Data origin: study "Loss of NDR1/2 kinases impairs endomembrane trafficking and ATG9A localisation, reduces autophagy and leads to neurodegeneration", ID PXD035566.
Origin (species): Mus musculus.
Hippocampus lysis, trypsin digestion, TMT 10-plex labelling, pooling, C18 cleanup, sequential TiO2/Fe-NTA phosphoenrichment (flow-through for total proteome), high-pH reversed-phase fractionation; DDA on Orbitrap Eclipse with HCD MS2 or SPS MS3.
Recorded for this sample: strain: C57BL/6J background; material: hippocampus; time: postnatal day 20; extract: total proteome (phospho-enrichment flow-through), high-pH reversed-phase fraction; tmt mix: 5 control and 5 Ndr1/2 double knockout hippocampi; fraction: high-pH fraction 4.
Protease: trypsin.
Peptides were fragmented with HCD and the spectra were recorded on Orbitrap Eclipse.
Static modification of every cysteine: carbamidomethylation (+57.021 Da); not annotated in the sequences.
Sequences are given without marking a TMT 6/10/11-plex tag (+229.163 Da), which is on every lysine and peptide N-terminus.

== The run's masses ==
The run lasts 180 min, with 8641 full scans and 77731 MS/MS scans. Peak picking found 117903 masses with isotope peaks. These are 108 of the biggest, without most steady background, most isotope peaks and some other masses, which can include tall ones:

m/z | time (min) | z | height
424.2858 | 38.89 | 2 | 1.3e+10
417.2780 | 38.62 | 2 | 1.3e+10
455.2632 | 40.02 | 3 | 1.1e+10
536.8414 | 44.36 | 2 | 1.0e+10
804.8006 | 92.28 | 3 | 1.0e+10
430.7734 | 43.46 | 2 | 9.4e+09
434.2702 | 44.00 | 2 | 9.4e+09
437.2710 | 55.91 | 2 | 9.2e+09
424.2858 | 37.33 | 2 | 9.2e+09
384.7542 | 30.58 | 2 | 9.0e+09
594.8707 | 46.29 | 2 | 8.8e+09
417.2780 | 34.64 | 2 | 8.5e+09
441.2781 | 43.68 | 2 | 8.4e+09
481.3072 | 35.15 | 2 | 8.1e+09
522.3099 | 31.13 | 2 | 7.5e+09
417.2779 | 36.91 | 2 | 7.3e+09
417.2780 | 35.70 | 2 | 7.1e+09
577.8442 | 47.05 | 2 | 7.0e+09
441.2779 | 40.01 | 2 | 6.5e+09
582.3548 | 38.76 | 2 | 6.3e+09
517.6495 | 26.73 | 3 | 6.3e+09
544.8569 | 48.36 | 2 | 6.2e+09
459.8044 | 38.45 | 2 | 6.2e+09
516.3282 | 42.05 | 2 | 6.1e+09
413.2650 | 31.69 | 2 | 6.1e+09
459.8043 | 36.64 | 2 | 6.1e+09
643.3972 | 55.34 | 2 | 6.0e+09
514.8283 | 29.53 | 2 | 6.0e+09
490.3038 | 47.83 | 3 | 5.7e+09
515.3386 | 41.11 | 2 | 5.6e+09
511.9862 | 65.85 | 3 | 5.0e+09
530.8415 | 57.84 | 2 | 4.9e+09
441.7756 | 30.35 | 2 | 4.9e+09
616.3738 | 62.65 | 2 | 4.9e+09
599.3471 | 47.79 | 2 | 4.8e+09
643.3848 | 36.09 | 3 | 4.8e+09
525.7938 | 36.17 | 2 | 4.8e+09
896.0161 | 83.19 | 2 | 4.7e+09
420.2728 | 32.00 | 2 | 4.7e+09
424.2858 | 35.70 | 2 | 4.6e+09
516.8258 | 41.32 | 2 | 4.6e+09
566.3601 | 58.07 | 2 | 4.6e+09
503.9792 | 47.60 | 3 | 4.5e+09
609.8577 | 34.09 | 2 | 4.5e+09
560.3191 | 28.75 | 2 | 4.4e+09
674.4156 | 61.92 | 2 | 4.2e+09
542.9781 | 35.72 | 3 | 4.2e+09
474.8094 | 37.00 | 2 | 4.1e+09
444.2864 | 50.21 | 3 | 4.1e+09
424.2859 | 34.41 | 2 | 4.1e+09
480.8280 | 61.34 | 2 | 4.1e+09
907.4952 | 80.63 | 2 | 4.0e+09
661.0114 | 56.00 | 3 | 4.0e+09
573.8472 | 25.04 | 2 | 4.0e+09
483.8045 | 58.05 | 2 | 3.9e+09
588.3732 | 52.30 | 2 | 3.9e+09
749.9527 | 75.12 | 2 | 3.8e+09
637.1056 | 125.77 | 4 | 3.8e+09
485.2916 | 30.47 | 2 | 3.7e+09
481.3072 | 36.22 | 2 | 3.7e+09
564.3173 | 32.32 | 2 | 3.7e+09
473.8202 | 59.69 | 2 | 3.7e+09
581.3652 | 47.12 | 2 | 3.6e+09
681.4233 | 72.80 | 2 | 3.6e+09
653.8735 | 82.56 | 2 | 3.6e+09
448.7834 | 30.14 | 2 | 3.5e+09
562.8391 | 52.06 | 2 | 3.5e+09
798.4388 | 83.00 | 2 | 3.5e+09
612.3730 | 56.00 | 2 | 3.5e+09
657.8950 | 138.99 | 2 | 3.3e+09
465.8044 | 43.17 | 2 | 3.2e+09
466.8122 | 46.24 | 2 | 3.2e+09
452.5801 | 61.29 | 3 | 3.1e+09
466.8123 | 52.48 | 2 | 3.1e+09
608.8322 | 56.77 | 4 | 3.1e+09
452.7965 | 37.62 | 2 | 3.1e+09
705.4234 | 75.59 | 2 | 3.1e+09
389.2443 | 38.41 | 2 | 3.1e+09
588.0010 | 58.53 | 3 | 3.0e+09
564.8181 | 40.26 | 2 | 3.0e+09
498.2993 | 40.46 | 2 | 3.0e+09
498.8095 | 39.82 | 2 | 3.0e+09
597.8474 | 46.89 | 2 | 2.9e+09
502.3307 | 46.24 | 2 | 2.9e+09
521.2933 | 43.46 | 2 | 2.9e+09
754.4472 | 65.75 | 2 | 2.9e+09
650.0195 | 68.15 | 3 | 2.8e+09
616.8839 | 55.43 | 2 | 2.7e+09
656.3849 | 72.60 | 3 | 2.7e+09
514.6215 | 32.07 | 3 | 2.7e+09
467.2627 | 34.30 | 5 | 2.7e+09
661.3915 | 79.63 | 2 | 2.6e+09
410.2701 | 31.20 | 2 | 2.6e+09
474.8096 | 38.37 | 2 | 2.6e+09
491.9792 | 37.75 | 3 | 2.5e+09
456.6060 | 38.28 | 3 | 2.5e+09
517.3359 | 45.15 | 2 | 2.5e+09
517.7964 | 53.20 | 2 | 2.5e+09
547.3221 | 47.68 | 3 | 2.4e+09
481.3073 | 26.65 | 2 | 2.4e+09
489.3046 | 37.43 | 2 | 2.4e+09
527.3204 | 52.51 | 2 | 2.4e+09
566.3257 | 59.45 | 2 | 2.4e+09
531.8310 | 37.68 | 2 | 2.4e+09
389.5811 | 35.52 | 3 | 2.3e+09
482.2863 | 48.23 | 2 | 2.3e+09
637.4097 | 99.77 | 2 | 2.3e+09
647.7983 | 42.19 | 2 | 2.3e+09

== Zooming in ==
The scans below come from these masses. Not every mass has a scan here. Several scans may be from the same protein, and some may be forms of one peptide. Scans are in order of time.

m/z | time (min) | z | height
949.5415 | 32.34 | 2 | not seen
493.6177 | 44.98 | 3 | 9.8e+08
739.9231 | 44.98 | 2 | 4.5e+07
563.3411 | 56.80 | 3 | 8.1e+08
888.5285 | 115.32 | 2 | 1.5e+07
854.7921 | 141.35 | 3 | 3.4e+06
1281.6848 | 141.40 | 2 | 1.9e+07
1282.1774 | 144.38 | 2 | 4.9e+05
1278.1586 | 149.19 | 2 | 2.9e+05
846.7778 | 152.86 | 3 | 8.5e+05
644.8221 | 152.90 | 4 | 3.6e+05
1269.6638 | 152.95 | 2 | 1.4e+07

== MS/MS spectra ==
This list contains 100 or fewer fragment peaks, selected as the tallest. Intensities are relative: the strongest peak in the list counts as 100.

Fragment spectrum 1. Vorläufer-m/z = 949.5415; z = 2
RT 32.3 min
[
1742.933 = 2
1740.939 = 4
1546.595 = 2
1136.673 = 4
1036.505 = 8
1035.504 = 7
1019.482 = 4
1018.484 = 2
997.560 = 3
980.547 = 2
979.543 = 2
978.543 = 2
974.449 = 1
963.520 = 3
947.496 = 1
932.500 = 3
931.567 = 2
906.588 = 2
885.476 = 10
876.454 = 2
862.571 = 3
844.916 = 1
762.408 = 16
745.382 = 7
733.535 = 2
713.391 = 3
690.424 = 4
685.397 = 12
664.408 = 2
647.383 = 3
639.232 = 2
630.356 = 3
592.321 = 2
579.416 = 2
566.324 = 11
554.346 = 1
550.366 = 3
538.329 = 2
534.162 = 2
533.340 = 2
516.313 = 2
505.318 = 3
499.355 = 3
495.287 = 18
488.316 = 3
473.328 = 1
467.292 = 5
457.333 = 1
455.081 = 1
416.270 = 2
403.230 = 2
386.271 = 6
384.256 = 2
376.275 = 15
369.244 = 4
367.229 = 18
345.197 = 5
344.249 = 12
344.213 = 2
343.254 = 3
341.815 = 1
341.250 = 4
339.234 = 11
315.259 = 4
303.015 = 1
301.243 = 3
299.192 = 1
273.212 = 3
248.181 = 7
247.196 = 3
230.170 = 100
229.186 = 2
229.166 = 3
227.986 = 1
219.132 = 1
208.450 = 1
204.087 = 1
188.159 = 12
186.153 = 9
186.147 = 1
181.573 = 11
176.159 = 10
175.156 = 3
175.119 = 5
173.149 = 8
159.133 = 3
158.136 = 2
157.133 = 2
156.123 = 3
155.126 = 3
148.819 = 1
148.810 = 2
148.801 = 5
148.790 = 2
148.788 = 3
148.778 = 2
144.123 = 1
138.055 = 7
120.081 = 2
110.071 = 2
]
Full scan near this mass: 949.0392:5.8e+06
Peak labels:
| m/z | ion |
|---|---|
| 120.081 | F immonium |
| 230.170 | whole tag |
| 376.275 | y_1 |
| 386.271 | b_1 |
| 516.313 | b_2-NH3 |
| 533.340 | b_2 |
| 630.356 | b_3-NH3 |
| 647.383 | b_3 |
| 733.535 | y_2 |
| 745.382 | b_4-NH3 |
| 762.408 | b_4 |
| 862.571 | y_3 |
| 1018.484 | b_7-NH3 |
| 1019.482 | b_7-NH3 isotope |
| 1035.504 | b_7 |
| 1036.505 | b_7 isotope |
Top candidate: RFNDGTDEKK as its M+1 isotope
Chance of being right: 90%
Source protein: ATP synthase F(1) complex subunit alpha, mitochondrial (Atp5f1a, Q03265)

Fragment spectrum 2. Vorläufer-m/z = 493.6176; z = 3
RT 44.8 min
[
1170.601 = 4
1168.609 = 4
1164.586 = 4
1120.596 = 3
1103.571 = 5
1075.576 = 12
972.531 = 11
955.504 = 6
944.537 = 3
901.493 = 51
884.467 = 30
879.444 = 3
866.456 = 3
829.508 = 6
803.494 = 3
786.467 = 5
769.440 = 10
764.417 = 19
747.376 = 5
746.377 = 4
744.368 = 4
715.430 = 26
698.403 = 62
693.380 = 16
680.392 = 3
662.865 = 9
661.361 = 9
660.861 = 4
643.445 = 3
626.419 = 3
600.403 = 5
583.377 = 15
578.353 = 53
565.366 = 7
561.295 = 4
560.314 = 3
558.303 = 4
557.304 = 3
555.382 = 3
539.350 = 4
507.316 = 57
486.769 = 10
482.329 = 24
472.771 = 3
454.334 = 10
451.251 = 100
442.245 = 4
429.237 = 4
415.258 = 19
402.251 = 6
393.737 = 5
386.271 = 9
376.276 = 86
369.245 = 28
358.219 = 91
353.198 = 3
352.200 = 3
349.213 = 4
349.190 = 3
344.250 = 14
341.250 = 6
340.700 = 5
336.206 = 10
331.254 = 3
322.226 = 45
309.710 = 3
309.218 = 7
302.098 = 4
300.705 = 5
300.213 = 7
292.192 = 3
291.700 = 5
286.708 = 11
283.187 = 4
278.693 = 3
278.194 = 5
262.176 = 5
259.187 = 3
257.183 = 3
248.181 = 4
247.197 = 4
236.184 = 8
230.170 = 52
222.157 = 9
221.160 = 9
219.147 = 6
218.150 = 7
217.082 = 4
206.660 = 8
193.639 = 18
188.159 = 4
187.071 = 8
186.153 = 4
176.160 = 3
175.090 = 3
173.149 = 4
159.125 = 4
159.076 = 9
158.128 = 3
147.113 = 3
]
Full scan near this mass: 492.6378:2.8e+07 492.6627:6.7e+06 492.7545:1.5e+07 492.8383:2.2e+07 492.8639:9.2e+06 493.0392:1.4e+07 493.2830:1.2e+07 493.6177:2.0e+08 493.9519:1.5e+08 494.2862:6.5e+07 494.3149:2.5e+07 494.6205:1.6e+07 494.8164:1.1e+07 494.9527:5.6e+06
Peak labels:
| m/z | ion |
|---|---|
| 159.076 | int DA-CO |
| 187.071 | int DA |
| 193.639 | b_1²⁺ |
| 217.082 | int TD |
| 230.170 | whole tag |
| 291.700 | b_3-H2O²⁺ |
| 292.192 | b_3-NH3²⁺ |
| 300.705 | b_3²⁺ |
| 302.098 | int DAD |
| 349.213 | b_4-H2O²⁺ |
| 358.219 | b_4²⁺ |
| 376.276 | y_1 |
| 386.271 | b_1 |
| 393.737 | b_5²⁺ |
| 442.245 | b_6-H2O²⁺ |
| 451.251 | b_6²⁺ |
| 482.329 | b_2-NH3 |
| 486.769 | b_7²⁺ |
| 507.316 | y_2 |
| 578.353 | y_3 |
| 583.377 | b_3-NH3 |
| 600.403 | b_3 |
| 693.380 | y_4 |
| 698.403 | b_4-NH3 |
| 715.430 | b_4 |
| 764.417 | y_5 |
| 769.440 | b_5-NH3 |
| 786.467 | b_5 |
| 879.444 | y_6 |
| 884.467 | b_6-NH3 |
| 901.493 | b_6 |
| 944.537 | a_7 |
| 955.504 | b_7-NH3 |
| 972.531 | b_7 |
| 1075.576 | a_8 |
| 1103.571 | b_8 |
Top candidate: RLTDADAMK
Chance of being right: 99%
Source protein: ATP synthase F(1) complex subunit alpha, mitochondrial (Atp5f1a, Q03265)

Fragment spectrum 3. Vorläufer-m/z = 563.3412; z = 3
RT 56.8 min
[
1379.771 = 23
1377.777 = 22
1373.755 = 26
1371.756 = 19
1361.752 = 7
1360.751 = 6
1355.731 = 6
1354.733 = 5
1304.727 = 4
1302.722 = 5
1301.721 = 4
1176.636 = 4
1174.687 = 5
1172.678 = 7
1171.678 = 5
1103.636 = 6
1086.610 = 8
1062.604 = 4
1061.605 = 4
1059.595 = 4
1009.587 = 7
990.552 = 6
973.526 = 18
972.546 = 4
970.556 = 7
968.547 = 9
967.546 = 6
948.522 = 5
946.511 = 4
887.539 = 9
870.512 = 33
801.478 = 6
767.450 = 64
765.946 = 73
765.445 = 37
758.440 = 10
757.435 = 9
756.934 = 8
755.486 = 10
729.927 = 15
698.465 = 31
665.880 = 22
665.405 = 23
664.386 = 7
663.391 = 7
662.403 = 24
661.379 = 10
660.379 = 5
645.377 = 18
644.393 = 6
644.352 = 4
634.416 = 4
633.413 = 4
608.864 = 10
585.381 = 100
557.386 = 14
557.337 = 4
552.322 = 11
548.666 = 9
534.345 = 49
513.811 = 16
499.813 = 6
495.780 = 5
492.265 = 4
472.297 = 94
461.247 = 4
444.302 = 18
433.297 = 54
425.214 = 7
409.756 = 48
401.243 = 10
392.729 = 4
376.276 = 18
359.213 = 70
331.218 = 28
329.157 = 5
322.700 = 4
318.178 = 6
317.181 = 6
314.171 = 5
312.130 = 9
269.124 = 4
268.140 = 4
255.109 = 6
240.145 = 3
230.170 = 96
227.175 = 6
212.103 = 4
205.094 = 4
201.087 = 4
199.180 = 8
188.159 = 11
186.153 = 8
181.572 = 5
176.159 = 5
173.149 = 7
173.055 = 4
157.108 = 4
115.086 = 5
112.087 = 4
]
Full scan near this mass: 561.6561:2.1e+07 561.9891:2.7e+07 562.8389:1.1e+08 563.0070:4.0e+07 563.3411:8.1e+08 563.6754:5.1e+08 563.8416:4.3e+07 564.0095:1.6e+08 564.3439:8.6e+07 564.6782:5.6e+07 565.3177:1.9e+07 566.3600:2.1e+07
Peak labels:
| m/z | ion |
|---|---|
| 112.087 | R-NH3 immonium |
| 173.055 | int GD |
| 199.180 | int LI-CO |
| 227.175 | int LI |
| 230.170 | whole tag |
| 322.700 | y_4-H2O²⁺ |
| 329.157 | int GDR |
| 331.218 | a_1 |
| 359.213 | b_1 |
| 376.276 | y_1 |
| 401.243 | y_5-NH3²⁺ |
| 409.756 | y_5²⁺ |
| 433.297 | y_2 |
| 444.302 | a_2 |
| 472.297 | b_2 |
| 495.780 | y_7²⁺ |
| 513.811 | b_7²⁺ |
| 534.345 | y_3 |
| 552.322 | y_8²⁺ |
| 557.337 | prec-H2O³⁺ |
| 557.386 | a_3 |
| 585.381 | b_3 |
| 608.864 | y_9²⁺ |
| 644.393 | y_4-H2O |
| 645.377 | y_4-NH3 |
| 662.403 | y_4 |
| 665.405 | y_10²⁺ |
| 698.465 | b_4 |
| 755.486 | b_5 |
| 801.478 | y_5-NH3 |
| 870.512 | b_6 |
| 972.546 | y_7-H2O |
| 973.526 | y_7-NH3 |
| 990.552 | y_7 |
| 1009.587 | b_7-NH3 |
| 1086.610 | y_8-NH3 |
| 1103.636 | y_8 |
Top candidate: ELIIGDRQTGK
Chance of being right: 99%
Source protein: ATP synthase F(1) complex subunit alpha, mitochondrial (Atp5f1a, Q03265)

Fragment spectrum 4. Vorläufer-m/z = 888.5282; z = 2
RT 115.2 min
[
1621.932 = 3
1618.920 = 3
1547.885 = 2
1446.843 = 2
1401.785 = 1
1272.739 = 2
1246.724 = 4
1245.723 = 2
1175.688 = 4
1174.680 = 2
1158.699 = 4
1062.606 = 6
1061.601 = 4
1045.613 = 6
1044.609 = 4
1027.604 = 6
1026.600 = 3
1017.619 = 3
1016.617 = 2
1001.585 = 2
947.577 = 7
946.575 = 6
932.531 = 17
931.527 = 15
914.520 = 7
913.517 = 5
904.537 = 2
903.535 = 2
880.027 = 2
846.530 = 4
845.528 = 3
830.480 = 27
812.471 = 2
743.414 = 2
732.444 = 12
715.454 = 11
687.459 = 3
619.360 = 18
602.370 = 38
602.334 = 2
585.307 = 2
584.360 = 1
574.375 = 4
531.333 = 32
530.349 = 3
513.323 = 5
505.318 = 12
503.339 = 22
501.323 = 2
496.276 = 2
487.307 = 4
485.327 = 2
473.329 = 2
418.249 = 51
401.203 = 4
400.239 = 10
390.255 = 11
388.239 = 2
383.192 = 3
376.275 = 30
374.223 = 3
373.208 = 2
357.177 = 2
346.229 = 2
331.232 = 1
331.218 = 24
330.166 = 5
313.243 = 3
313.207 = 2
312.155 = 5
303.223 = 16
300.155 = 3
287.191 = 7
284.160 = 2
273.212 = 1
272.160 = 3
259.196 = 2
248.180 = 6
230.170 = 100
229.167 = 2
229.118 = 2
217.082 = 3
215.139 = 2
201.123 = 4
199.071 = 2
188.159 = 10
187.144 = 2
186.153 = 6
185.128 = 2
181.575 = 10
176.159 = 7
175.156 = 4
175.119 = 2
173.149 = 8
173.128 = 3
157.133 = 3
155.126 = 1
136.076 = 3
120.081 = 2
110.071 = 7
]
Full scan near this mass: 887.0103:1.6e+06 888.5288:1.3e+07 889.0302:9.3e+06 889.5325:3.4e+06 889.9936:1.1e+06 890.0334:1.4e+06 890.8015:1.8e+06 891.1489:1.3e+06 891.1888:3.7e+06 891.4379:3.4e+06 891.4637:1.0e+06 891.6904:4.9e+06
Peak labels:
| m/z | ion |
|---|---|
| 157.133 | int IA-CO |
| 173.128 | int SI-CO |
| 185.128 | int IA |
| 187.144 | int TI-CO |
| 199.071 | int DT-H2O |
| 201.123 | int SI |
| 215.139 | int TI |
| 217.082 | int DT |
| 229.118 | int ID |
| 230.170 | whole tag |
| 272.160 | int SIA |
| 300.155 | int AID |
| 303.223 | a_1 |
| 312.155 | int IDT-H2O |
| 330.166 | int IDT |
| 331.218 | b_1 |
| 357.177 | int INQ[+0.9840] |
| 376.275 | y_1 |
| 390.255 | a_2 |
| 400.239 | b_2-H2O |
| 401.203 | int AIDT |
| 418.249 | b_2 |
| 487.307 | y_2-H2O |
| 503.339 | a_3 |
| 505.318 | y_2 |
| 513.323 | b_3-H2O |
| 531.333 | b_3 |
| 574.375 | a_4 |
| 584.360 | b_4-H2O |
| 602.334 | y_3-NH3 |
| 602.370 | b_4 |
| 619.360 | y_3 |
| 687.459 | a_5 |
| 715.454 | b_5 |
| 732.444 | y_4 |
| 812.471 | b_6-H2O |
| 830.480 | b_6 |
| 845.528 | y_5 |
| 903.535 | a_7 |
| 904.537 | a_7 isotope |
| 913.517 | b_7-H2O |
| 931.527 | b_7 |
| 932.531 | b_7 isotope |
| 946.575 | y_6 |
| 947.577 | y_6 isotope |
| 1016.617 | a_8 |
| 1026.600 | b_8-H2O |
| 1044.609 | b_8 |
| 1061.601 | y_7 |
| 1174.680 | y_8 |
| 1245.723 | y_9 |
Top candidate: TSIAIDTIINQ[+0.9840]K
Chance of being right: 98%
Source protein: ATP synthase F(1) complex subunit alpha, mitochondrial (Atp5f1a, Q03265)

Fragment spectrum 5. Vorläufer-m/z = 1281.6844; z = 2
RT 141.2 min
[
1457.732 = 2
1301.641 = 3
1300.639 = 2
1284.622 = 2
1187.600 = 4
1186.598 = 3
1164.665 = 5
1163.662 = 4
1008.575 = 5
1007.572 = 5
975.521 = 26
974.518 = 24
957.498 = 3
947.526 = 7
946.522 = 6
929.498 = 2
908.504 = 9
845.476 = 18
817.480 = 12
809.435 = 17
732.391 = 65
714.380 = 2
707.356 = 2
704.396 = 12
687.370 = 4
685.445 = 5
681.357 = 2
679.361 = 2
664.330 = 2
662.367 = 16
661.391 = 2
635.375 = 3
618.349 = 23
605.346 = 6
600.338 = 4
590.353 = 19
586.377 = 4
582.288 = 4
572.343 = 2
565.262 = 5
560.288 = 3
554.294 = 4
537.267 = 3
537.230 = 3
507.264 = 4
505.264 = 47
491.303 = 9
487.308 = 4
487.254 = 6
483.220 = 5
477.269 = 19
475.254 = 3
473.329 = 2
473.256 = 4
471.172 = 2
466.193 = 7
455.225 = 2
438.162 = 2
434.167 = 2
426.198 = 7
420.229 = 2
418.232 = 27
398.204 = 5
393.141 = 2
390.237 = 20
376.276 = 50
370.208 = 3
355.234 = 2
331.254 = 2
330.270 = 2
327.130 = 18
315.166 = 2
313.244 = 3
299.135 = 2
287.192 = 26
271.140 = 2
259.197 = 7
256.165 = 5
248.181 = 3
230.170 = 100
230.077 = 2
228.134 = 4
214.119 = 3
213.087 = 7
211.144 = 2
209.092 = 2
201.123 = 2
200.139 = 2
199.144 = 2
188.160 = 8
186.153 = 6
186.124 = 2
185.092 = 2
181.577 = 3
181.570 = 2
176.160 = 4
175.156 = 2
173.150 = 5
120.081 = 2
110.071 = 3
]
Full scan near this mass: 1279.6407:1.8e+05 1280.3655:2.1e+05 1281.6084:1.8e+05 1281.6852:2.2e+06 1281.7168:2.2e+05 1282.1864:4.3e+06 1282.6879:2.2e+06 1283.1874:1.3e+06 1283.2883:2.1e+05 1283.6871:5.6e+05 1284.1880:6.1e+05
Peak labels:
| m/z | ion |
|---|---|
| 120.081 | F immonium |
| 185.092 | int PD-CO |
| 186.124 | int NV-CO |
| 199.144 | int VV |
| 200.139 | int LN-CO |
| 201.123 | int SL |
| 213.087 | int PD |
| 214.119 | int NV |
| 228.134 | int LN |
| 230.077 | int DN |
| 230.170 | whole tag |
| 256.165 | int VGV |
| 259.197 | a_1 |
| 271.140 | int NVG |
| 287.192 | b_1 |
| 315.166 | int SLN |
| 327.130 | int PDN |
| 355.234 | int VGVV |
| 370.208 | int NVGV |
| 376.276 | y_1 |
| 390.237 | a_2 |
| 418.232 | b_2 |
| 426.198 | int PDNV |
| 434.167 | int FGND |
| 477.269 | a_3 |
| 483.220 | int PDNVG |
| 487.254 | b_3-H2O |
| 491.303 | y_2 |
| 505.264 | b_3 |
| 582.288 | int PDNVGV |
| 590.353 | a_4 |
| 600.338 | b_4-H2O |
| 605.346 | y_3 |
| 618.349 | b_4 |
| 662.367 | y_4 |
| 704.396 | a_5 |
| 714.380 | b_5-H2O |
| 732.391 | b_5 |
| 809.435 | y_5 |
| 817.480 | a_6 |
| 845.476 | b_6 |
| 908.504 | y_6 |
| 946.522 | a_7 |
| 957.498 | b_7-NH3 |
| 974.518 | b_7 |
| 975.521 | b_7 isotope |
| 1007.572 | y_7 |
| 1008.575 | y_7 isotope |
| 1163.662 | y_9 |
| 1164.665 | y_9 isotope |
| 1186.598 | b_9 |
| 1187.600 | b_9 isotope |
| 1300.639 | b_10 |
Top candidate: GMSLNLEPDNVGVVVFGNDK
Chance of being right: 99%
Source protein: ATP synthase F(1) complex subunit alpha, mitochondrial (Atp5f1a, Q03265)

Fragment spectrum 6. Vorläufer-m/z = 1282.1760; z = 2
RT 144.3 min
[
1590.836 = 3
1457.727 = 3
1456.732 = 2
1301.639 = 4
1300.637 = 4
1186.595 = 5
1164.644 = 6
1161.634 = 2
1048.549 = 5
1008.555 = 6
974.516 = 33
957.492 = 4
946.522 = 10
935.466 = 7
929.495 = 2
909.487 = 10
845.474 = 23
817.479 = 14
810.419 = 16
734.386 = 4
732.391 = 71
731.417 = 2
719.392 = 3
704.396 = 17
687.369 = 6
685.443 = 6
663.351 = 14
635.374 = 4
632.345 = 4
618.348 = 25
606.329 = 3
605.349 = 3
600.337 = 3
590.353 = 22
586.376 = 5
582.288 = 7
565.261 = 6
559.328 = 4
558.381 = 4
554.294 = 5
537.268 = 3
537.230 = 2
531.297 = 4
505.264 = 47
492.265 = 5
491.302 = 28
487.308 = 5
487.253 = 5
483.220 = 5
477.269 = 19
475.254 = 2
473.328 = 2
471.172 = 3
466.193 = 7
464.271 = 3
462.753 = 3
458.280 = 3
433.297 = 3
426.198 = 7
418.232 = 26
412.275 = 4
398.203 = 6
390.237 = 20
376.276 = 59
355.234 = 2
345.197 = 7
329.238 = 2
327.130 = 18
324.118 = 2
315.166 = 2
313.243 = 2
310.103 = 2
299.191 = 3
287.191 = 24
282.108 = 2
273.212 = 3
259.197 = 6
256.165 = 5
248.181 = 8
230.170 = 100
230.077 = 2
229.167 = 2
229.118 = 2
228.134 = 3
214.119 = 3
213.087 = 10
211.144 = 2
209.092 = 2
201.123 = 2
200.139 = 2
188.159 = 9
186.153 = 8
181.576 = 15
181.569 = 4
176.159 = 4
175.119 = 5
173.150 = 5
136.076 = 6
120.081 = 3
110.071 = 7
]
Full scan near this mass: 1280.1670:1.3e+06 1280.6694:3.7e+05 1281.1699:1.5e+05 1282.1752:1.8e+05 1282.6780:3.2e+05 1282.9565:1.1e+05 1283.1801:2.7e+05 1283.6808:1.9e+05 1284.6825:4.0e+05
Compared with scan 5, the neutral mass is about 0.98 Da heavier. Shared peaks include that scan's b_4, b_5, b_6, b_7, b_9, b_10, y_1 and y_2. Moved by the same mass: scan 5's y_3 to 606.329, y_4 to 663.351, y_5 to 810.419, y_6 to 909.487, y_7 to 1008.555.
Peak labels:
| m/z | ion |
|---|---|
| 120.081 | F immonium |
| 200.139 | int LN-CO |
| 201.123 | int SL |
| 213.087 | int PD |
| 214.119 | int NV |
| 228.134 | int LN |
| 230.077 | int DN |
| 230.170 | whole tag |
| 256.165 | int VGV |
| 259.197 | a_1 |
| 287.191 | b_1 |
| 315.166 | int SLN |
| 327.130 | int PDN |
| 355.234 | int VGVV |
| 376.276 | y_1 |
| 390.237 | a_2 |
| 418.232 | b_2 |
| 426.198 | int PDNV |
| 477.269 | a_3 |
| 483.220 | int PDNVG |
| 487.253 | b_3-H2O |
| 491.302 | y_2 |
| 505.264 | b_3 |
| 582.288 | int PDNVGV |
| 590.353 | a_4 |
| 600.337 | b_4-H2O |
| 606.329 | y_3 |
| 618.348 | b_4 |
| 663.351 | y_4 |
| 704.396 | a_5 |
| 732.391 | b_5 |
| 810.419 | y_5 |
| 817.479 | a_6 |
| 845.474 | b_6 |
| 909.487 | y_6 |
| 946.522 | a_7 |
| 957.492 | b_7-NH3 |
| 974.516 | b_7 |
| 1008.555 | y_7 |
| 1164.644 | y_9 |
| 1186.595 | b_9 |
| 1300.637 | b_10 |
| 1301.639 | b_10 isotope |
| 1456.732 | b_12 |
| 1457.727 | b_12 isotope |
Top candidate: GMSLNLEPDNVGVVVFGN[+0.9840]DK
Chance of being right: 98%
Source protein: ATP synthase F(1) complex subunit alpha, mitochondrial (Atp5f1a, Q03265)

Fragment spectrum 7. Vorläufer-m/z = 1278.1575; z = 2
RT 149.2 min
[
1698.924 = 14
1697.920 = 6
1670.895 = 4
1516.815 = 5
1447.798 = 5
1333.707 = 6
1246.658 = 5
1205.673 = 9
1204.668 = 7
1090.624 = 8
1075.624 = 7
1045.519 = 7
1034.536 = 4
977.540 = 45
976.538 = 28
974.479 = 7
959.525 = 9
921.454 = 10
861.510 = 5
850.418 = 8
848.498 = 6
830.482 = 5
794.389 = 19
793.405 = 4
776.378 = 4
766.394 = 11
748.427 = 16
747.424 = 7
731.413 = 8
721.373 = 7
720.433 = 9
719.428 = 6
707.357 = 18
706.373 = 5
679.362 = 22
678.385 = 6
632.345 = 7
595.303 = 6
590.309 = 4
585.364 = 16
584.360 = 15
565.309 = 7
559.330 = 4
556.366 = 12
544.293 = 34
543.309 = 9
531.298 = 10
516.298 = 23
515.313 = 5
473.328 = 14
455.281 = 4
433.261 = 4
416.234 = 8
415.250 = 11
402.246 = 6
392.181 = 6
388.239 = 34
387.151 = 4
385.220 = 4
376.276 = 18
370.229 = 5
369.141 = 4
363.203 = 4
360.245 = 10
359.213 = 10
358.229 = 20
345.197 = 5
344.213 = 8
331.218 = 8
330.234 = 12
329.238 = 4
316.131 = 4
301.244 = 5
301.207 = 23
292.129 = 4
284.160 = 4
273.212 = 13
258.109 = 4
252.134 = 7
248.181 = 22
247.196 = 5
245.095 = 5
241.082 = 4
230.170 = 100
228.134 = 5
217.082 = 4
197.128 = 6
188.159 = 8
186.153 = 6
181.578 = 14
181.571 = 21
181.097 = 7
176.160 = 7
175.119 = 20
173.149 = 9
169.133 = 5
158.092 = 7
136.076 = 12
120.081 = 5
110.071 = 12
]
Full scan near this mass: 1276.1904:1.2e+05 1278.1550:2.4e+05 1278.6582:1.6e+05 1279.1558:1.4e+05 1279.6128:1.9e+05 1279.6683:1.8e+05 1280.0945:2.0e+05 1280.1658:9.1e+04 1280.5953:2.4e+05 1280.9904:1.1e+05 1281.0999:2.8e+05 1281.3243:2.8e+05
Peak labels:
| m/z | ion |
|---|---|
| 136.076 | Y immonium |
| 158.092 | y_1-NH3 |
| 175.119 | y_1 |
| 228.134 | int AGV |
| 230.170 | whole tag |
| 292.129 | int YAG |
| 316.131 | int PM[+15.9949]A |
| 331.218 | a_1 |
| 359.213 | b_1 |
| 369.141 | int EEQ-H2O |
| 385.220 | y_4-NH3 |
| 387.151 | int EEQ |
| 388.239 | a_2 |
| 402.246 | y_4 |
| 416.234 | b_2 |
| 516.298 | a_3 |
| 544.293 | b_3 |
| 565.309 | y_5 |
| 679.362 | a_4 |
| 707.357 | b_4 |
| 766.394 | a_5 |
| 776.378 | b_5-H2O |
| 794.389 | b_5 |
| 848.498 | y_8 |
| 974.479 | b_7-CH4SO |
| 1045.519 | b_8-CH4SO |
| 1075.624 | y_10 |
| 1204.668 | y_11 |
| 1205.673 | y_11 isotope |
| 1333.707 | y_12 |
| 1697.920 | y_16-CH4SO |
Top candidate: Q[+0.9840]GQYSPM[+15.9949]AIEEQVAVIYAGVR
Chance of being right: 70%
Alternative assignments: QGQ[+0.9840]YSPM[+15.9949]AIEEQVAVIYAGVR (25%)
Source protein: ATP synthase F(1) complex subunit alpha, mitochondrial (Atp5f1a, Q03265)

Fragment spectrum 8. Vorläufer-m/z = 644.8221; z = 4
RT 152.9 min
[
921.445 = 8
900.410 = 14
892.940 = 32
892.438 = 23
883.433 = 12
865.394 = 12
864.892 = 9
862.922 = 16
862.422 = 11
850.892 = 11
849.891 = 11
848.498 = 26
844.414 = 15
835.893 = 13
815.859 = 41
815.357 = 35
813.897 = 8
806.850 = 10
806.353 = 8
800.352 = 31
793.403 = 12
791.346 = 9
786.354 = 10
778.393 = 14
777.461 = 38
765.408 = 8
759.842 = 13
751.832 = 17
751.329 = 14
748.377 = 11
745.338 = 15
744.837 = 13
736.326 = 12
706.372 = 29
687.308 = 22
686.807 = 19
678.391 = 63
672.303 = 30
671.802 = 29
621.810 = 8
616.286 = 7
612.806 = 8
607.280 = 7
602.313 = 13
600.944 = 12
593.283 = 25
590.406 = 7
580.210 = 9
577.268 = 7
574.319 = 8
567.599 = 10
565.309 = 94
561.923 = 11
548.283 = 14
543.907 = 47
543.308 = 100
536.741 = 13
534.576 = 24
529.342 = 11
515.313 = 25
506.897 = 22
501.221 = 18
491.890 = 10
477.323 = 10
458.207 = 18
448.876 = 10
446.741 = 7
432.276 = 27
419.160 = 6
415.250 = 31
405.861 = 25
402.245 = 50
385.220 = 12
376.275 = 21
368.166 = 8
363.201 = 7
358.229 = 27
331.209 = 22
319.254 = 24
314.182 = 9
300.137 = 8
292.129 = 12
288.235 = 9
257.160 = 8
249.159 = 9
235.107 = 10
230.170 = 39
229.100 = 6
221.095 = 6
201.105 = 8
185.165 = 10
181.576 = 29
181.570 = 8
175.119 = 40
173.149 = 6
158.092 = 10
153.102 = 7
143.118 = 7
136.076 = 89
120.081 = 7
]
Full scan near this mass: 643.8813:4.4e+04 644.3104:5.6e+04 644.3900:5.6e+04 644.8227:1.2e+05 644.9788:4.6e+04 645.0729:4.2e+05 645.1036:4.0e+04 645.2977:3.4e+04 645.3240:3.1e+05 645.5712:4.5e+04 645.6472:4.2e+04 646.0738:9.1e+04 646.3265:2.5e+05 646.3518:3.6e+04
Peak labels:
| m/z | ion |
|---|---|
| 136.076 | Y immonium |
| 158.092 | y_1-NH3 |
| 175.119 | y_1 |
| 201.105 | int PM-CO |
| 229.100 | int PM |
| 230.170 | whole tag |
| 235.107 | int YA |
| 257.160 | y_2-NH3 |
| 292.129 | int QY |
| 300.137 | int PMA |
| 314.182 | y_3-NH3 |
| 331.209 | y_3 |
| 358.229 | b_1 |
| 385.220 | y_4-NH3 |
| 402.245 | y_4 |
| 415.250 | b_2 |
| 515.313 | a_3 |
| 543.308 | b_3 |
| 548.283 | y_5-NH3 |
| 565.309 | y_5 |
| 612.806 | y_11-H2O²⁺ |
| 621.810 | y_11²⁺ |
| 678.391 | y_6 |
| 706.372 | b_4 |
| 765.408 | a_5 |
| 777.461 | y_7 |
| 778.393 | y_14²⁺ |
| 793.403 | b_5 |
| 848.498 | y_8 |
| 883.433 | y_16-H2O²⁺ |
| 892.438 | y_16²⁺ |
| 892.940 | y_16²⁺ isotope |
Top candidate: QGQYSPMAIEEQVAVIYAGVR plus a calcium ion in place of two protons (+37.947 Da), site not determined
Chance of being right: 90%
Source protein: ATP synthase F(1) complex subunit alpha, mitochondrial (Atp5f1a, Q03265)

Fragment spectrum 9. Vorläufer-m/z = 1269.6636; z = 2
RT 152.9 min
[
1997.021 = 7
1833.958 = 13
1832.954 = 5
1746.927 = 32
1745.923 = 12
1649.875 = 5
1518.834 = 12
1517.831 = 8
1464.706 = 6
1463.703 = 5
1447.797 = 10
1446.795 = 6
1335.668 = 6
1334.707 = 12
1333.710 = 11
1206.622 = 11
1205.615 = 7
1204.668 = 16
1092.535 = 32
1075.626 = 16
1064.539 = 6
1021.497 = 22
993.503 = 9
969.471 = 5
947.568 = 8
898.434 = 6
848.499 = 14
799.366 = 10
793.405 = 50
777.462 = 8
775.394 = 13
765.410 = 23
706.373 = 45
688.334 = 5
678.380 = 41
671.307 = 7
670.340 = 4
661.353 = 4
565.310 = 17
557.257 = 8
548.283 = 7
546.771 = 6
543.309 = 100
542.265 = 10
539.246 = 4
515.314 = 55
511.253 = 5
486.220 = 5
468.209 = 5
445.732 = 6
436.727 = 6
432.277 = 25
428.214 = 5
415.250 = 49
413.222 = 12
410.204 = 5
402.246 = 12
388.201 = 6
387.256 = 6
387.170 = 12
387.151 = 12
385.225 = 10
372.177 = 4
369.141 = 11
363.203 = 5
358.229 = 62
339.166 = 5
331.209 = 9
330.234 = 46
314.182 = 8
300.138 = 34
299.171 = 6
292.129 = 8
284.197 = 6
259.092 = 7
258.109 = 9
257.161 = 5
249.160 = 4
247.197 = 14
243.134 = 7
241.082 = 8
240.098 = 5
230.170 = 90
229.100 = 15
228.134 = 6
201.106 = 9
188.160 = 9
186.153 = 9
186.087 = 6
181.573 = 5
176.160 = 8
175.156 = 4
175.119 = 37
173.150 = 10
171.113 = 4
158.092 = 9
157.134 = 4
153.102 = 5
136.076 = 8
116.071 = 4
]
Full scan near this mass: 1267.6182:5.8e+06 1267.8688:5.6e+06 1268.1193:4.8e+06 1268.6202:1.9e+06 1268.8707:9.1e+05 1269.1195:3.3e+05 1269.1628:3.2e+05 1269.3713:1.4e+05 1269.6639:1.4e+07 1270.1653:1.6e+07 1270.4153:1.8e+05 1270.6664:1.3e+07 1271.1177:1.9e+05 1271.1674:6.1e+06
Compared with scan 8, the neutral mass is about 37.95 Da lighter. Recurring here: scan 8's b_4, b_5, y_1, y_3, y_4, y_5, y_7 and y_8.
Peak labels:
| m/z | ion |
|---|---|
| 136.076 | Y immonium |
| 158.092 | y_1-NH3 |
| 171.113 | int VA |
| 175.119 | y_1 |
| 186.087 | int GQ |
| 201.106 | int PM-CO |
| 228.134 | int QV |
| 229.100 | int PM |
| 230.170 | whole tag |
| 240.098 | int EQ-H2O |
| 241.082 | int EE-H2O |
| 243.134 | int IE |
| 257.161 | y_2-NH3 |
| 258.109 | int EQ |
| 259.092 | int EE |
| 284.197 | int AVI |
| 292.129 | int QY |
| 299.171 | int QVA |
| 300.138 | int PMA |
| 314.182 | y_3-NH3 |
| 330.234 | a_1 |
| 331.209 | y_3 |
| 358.229 | b_1 |
| 369.141 | int EEQ-H2O |
| 372.177 | int IEE |
| 387.151 | int EEQ |
| 387.170 | int SPMA |
| 387.256 | a_2 |
| 402.246 | y_4 |
| 413.222 | int PMAI |
| 415.250 | b_2 |
| 428.214 | int EQVA |
| 486.220 | int EEQV |
| 515.314 | a_3 |
| 542.265 | int PMAIE |
| 543.309 | b_3 |
| 548.283 | y_5-NH3 |
| 565.310 | y_5 |
| 671.307 | int PMAIEE |
| 678.380 | a_4 |
| 706.373 | b_4 |
| 765.410 | a_5 |
| 775.394 | b_5-H2O |
| 777.462 | y_7 |
| 793.405 | b_5 |
| 848.499 | y_8 |
| 947.568 | y_9 |
| 993.503 | a_7 |
| 1021.497 | b_7 |
| 1064.539 | a_8 |
| 1075.626 | y_10 |
| 1092.535 | b_8 |
| 1204.668 | y_11 |
| 1205.615 | b_9 |
| 1333.710 | y_12 |
| 1334.707 | y_12 isotope |
| 1446.795 | y_13 |
| 1447.797 | y_13 isotope |
| 1463.703 | b_11 |
| 1464.706 | b_11 isotope |
| 1517.831 | y_14 |
| 1518.834 | y_14 isotope |
| 1745.923 | y_16 |
| 1832.954 | y_17 |
Top candidate: QGQYSPMAIEEQVAVIYAGVR
Chance of being right: 99%
Source protein: ATP synthase F(1) complex subunit alpha, mitochondrial (Atp5f1a, Q03265)

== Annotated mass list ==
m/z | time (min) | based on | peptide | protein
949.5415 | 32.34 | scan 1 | RFNDGTDEKK as its M+1 isotope | Atp5f1a
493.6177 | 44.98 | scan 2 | RLTDADAMK | Atp5f1a
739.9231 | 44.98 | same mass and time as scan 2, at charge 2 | RLTDADAMK | Atp5f1a
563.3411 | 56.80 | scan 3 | ELIIGDRQTGK | Atp5f1a
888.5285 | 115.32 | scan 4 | TSIAIDTIINQ[+0.9840]K | Atp5f1a
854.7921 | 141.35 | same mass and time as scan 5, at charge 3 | GMSLNLEPDNVGVVVFGNDK | Atp5f1a
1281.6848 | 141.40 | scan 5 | GMSLNLEPDNVGVVVFGNDK | Atp5f1a
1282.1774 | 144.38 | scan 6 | GMSLNLEPDNVGVVVFGN[+0.9840]DK | Atp5f1a
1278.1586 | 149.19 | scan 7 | Q[+0.9840]GQYSPM[+15.9949]AIEEQVAVIYAGVR (site uncertain) | Atp5f1a
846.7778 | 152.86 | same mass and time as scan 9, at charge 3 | QGQYSPMAIEEQVAVIYAGVR | Atp5f1a
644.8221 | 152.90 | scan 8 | QGQYSPMAIEEQVAVIYAGVR with a calcium ion in place of two protons (+37.947 Da); the site is not settled | Atp5f1a
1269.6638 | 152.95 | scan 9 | QGQYSPMAIEEQVAVIYAGVR | Atp5f1a

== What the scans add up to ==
- Scans 1, 2, 3, 4, 5, 6, 7, 8 and 9: 6 peptides of ATP synthase F(1) complex subunit alpha, mitochondrial (Atp5f1a, Q03265). These scans cover residues 104-123, 208-240, 262-270 and 473-493 of its 553 residues.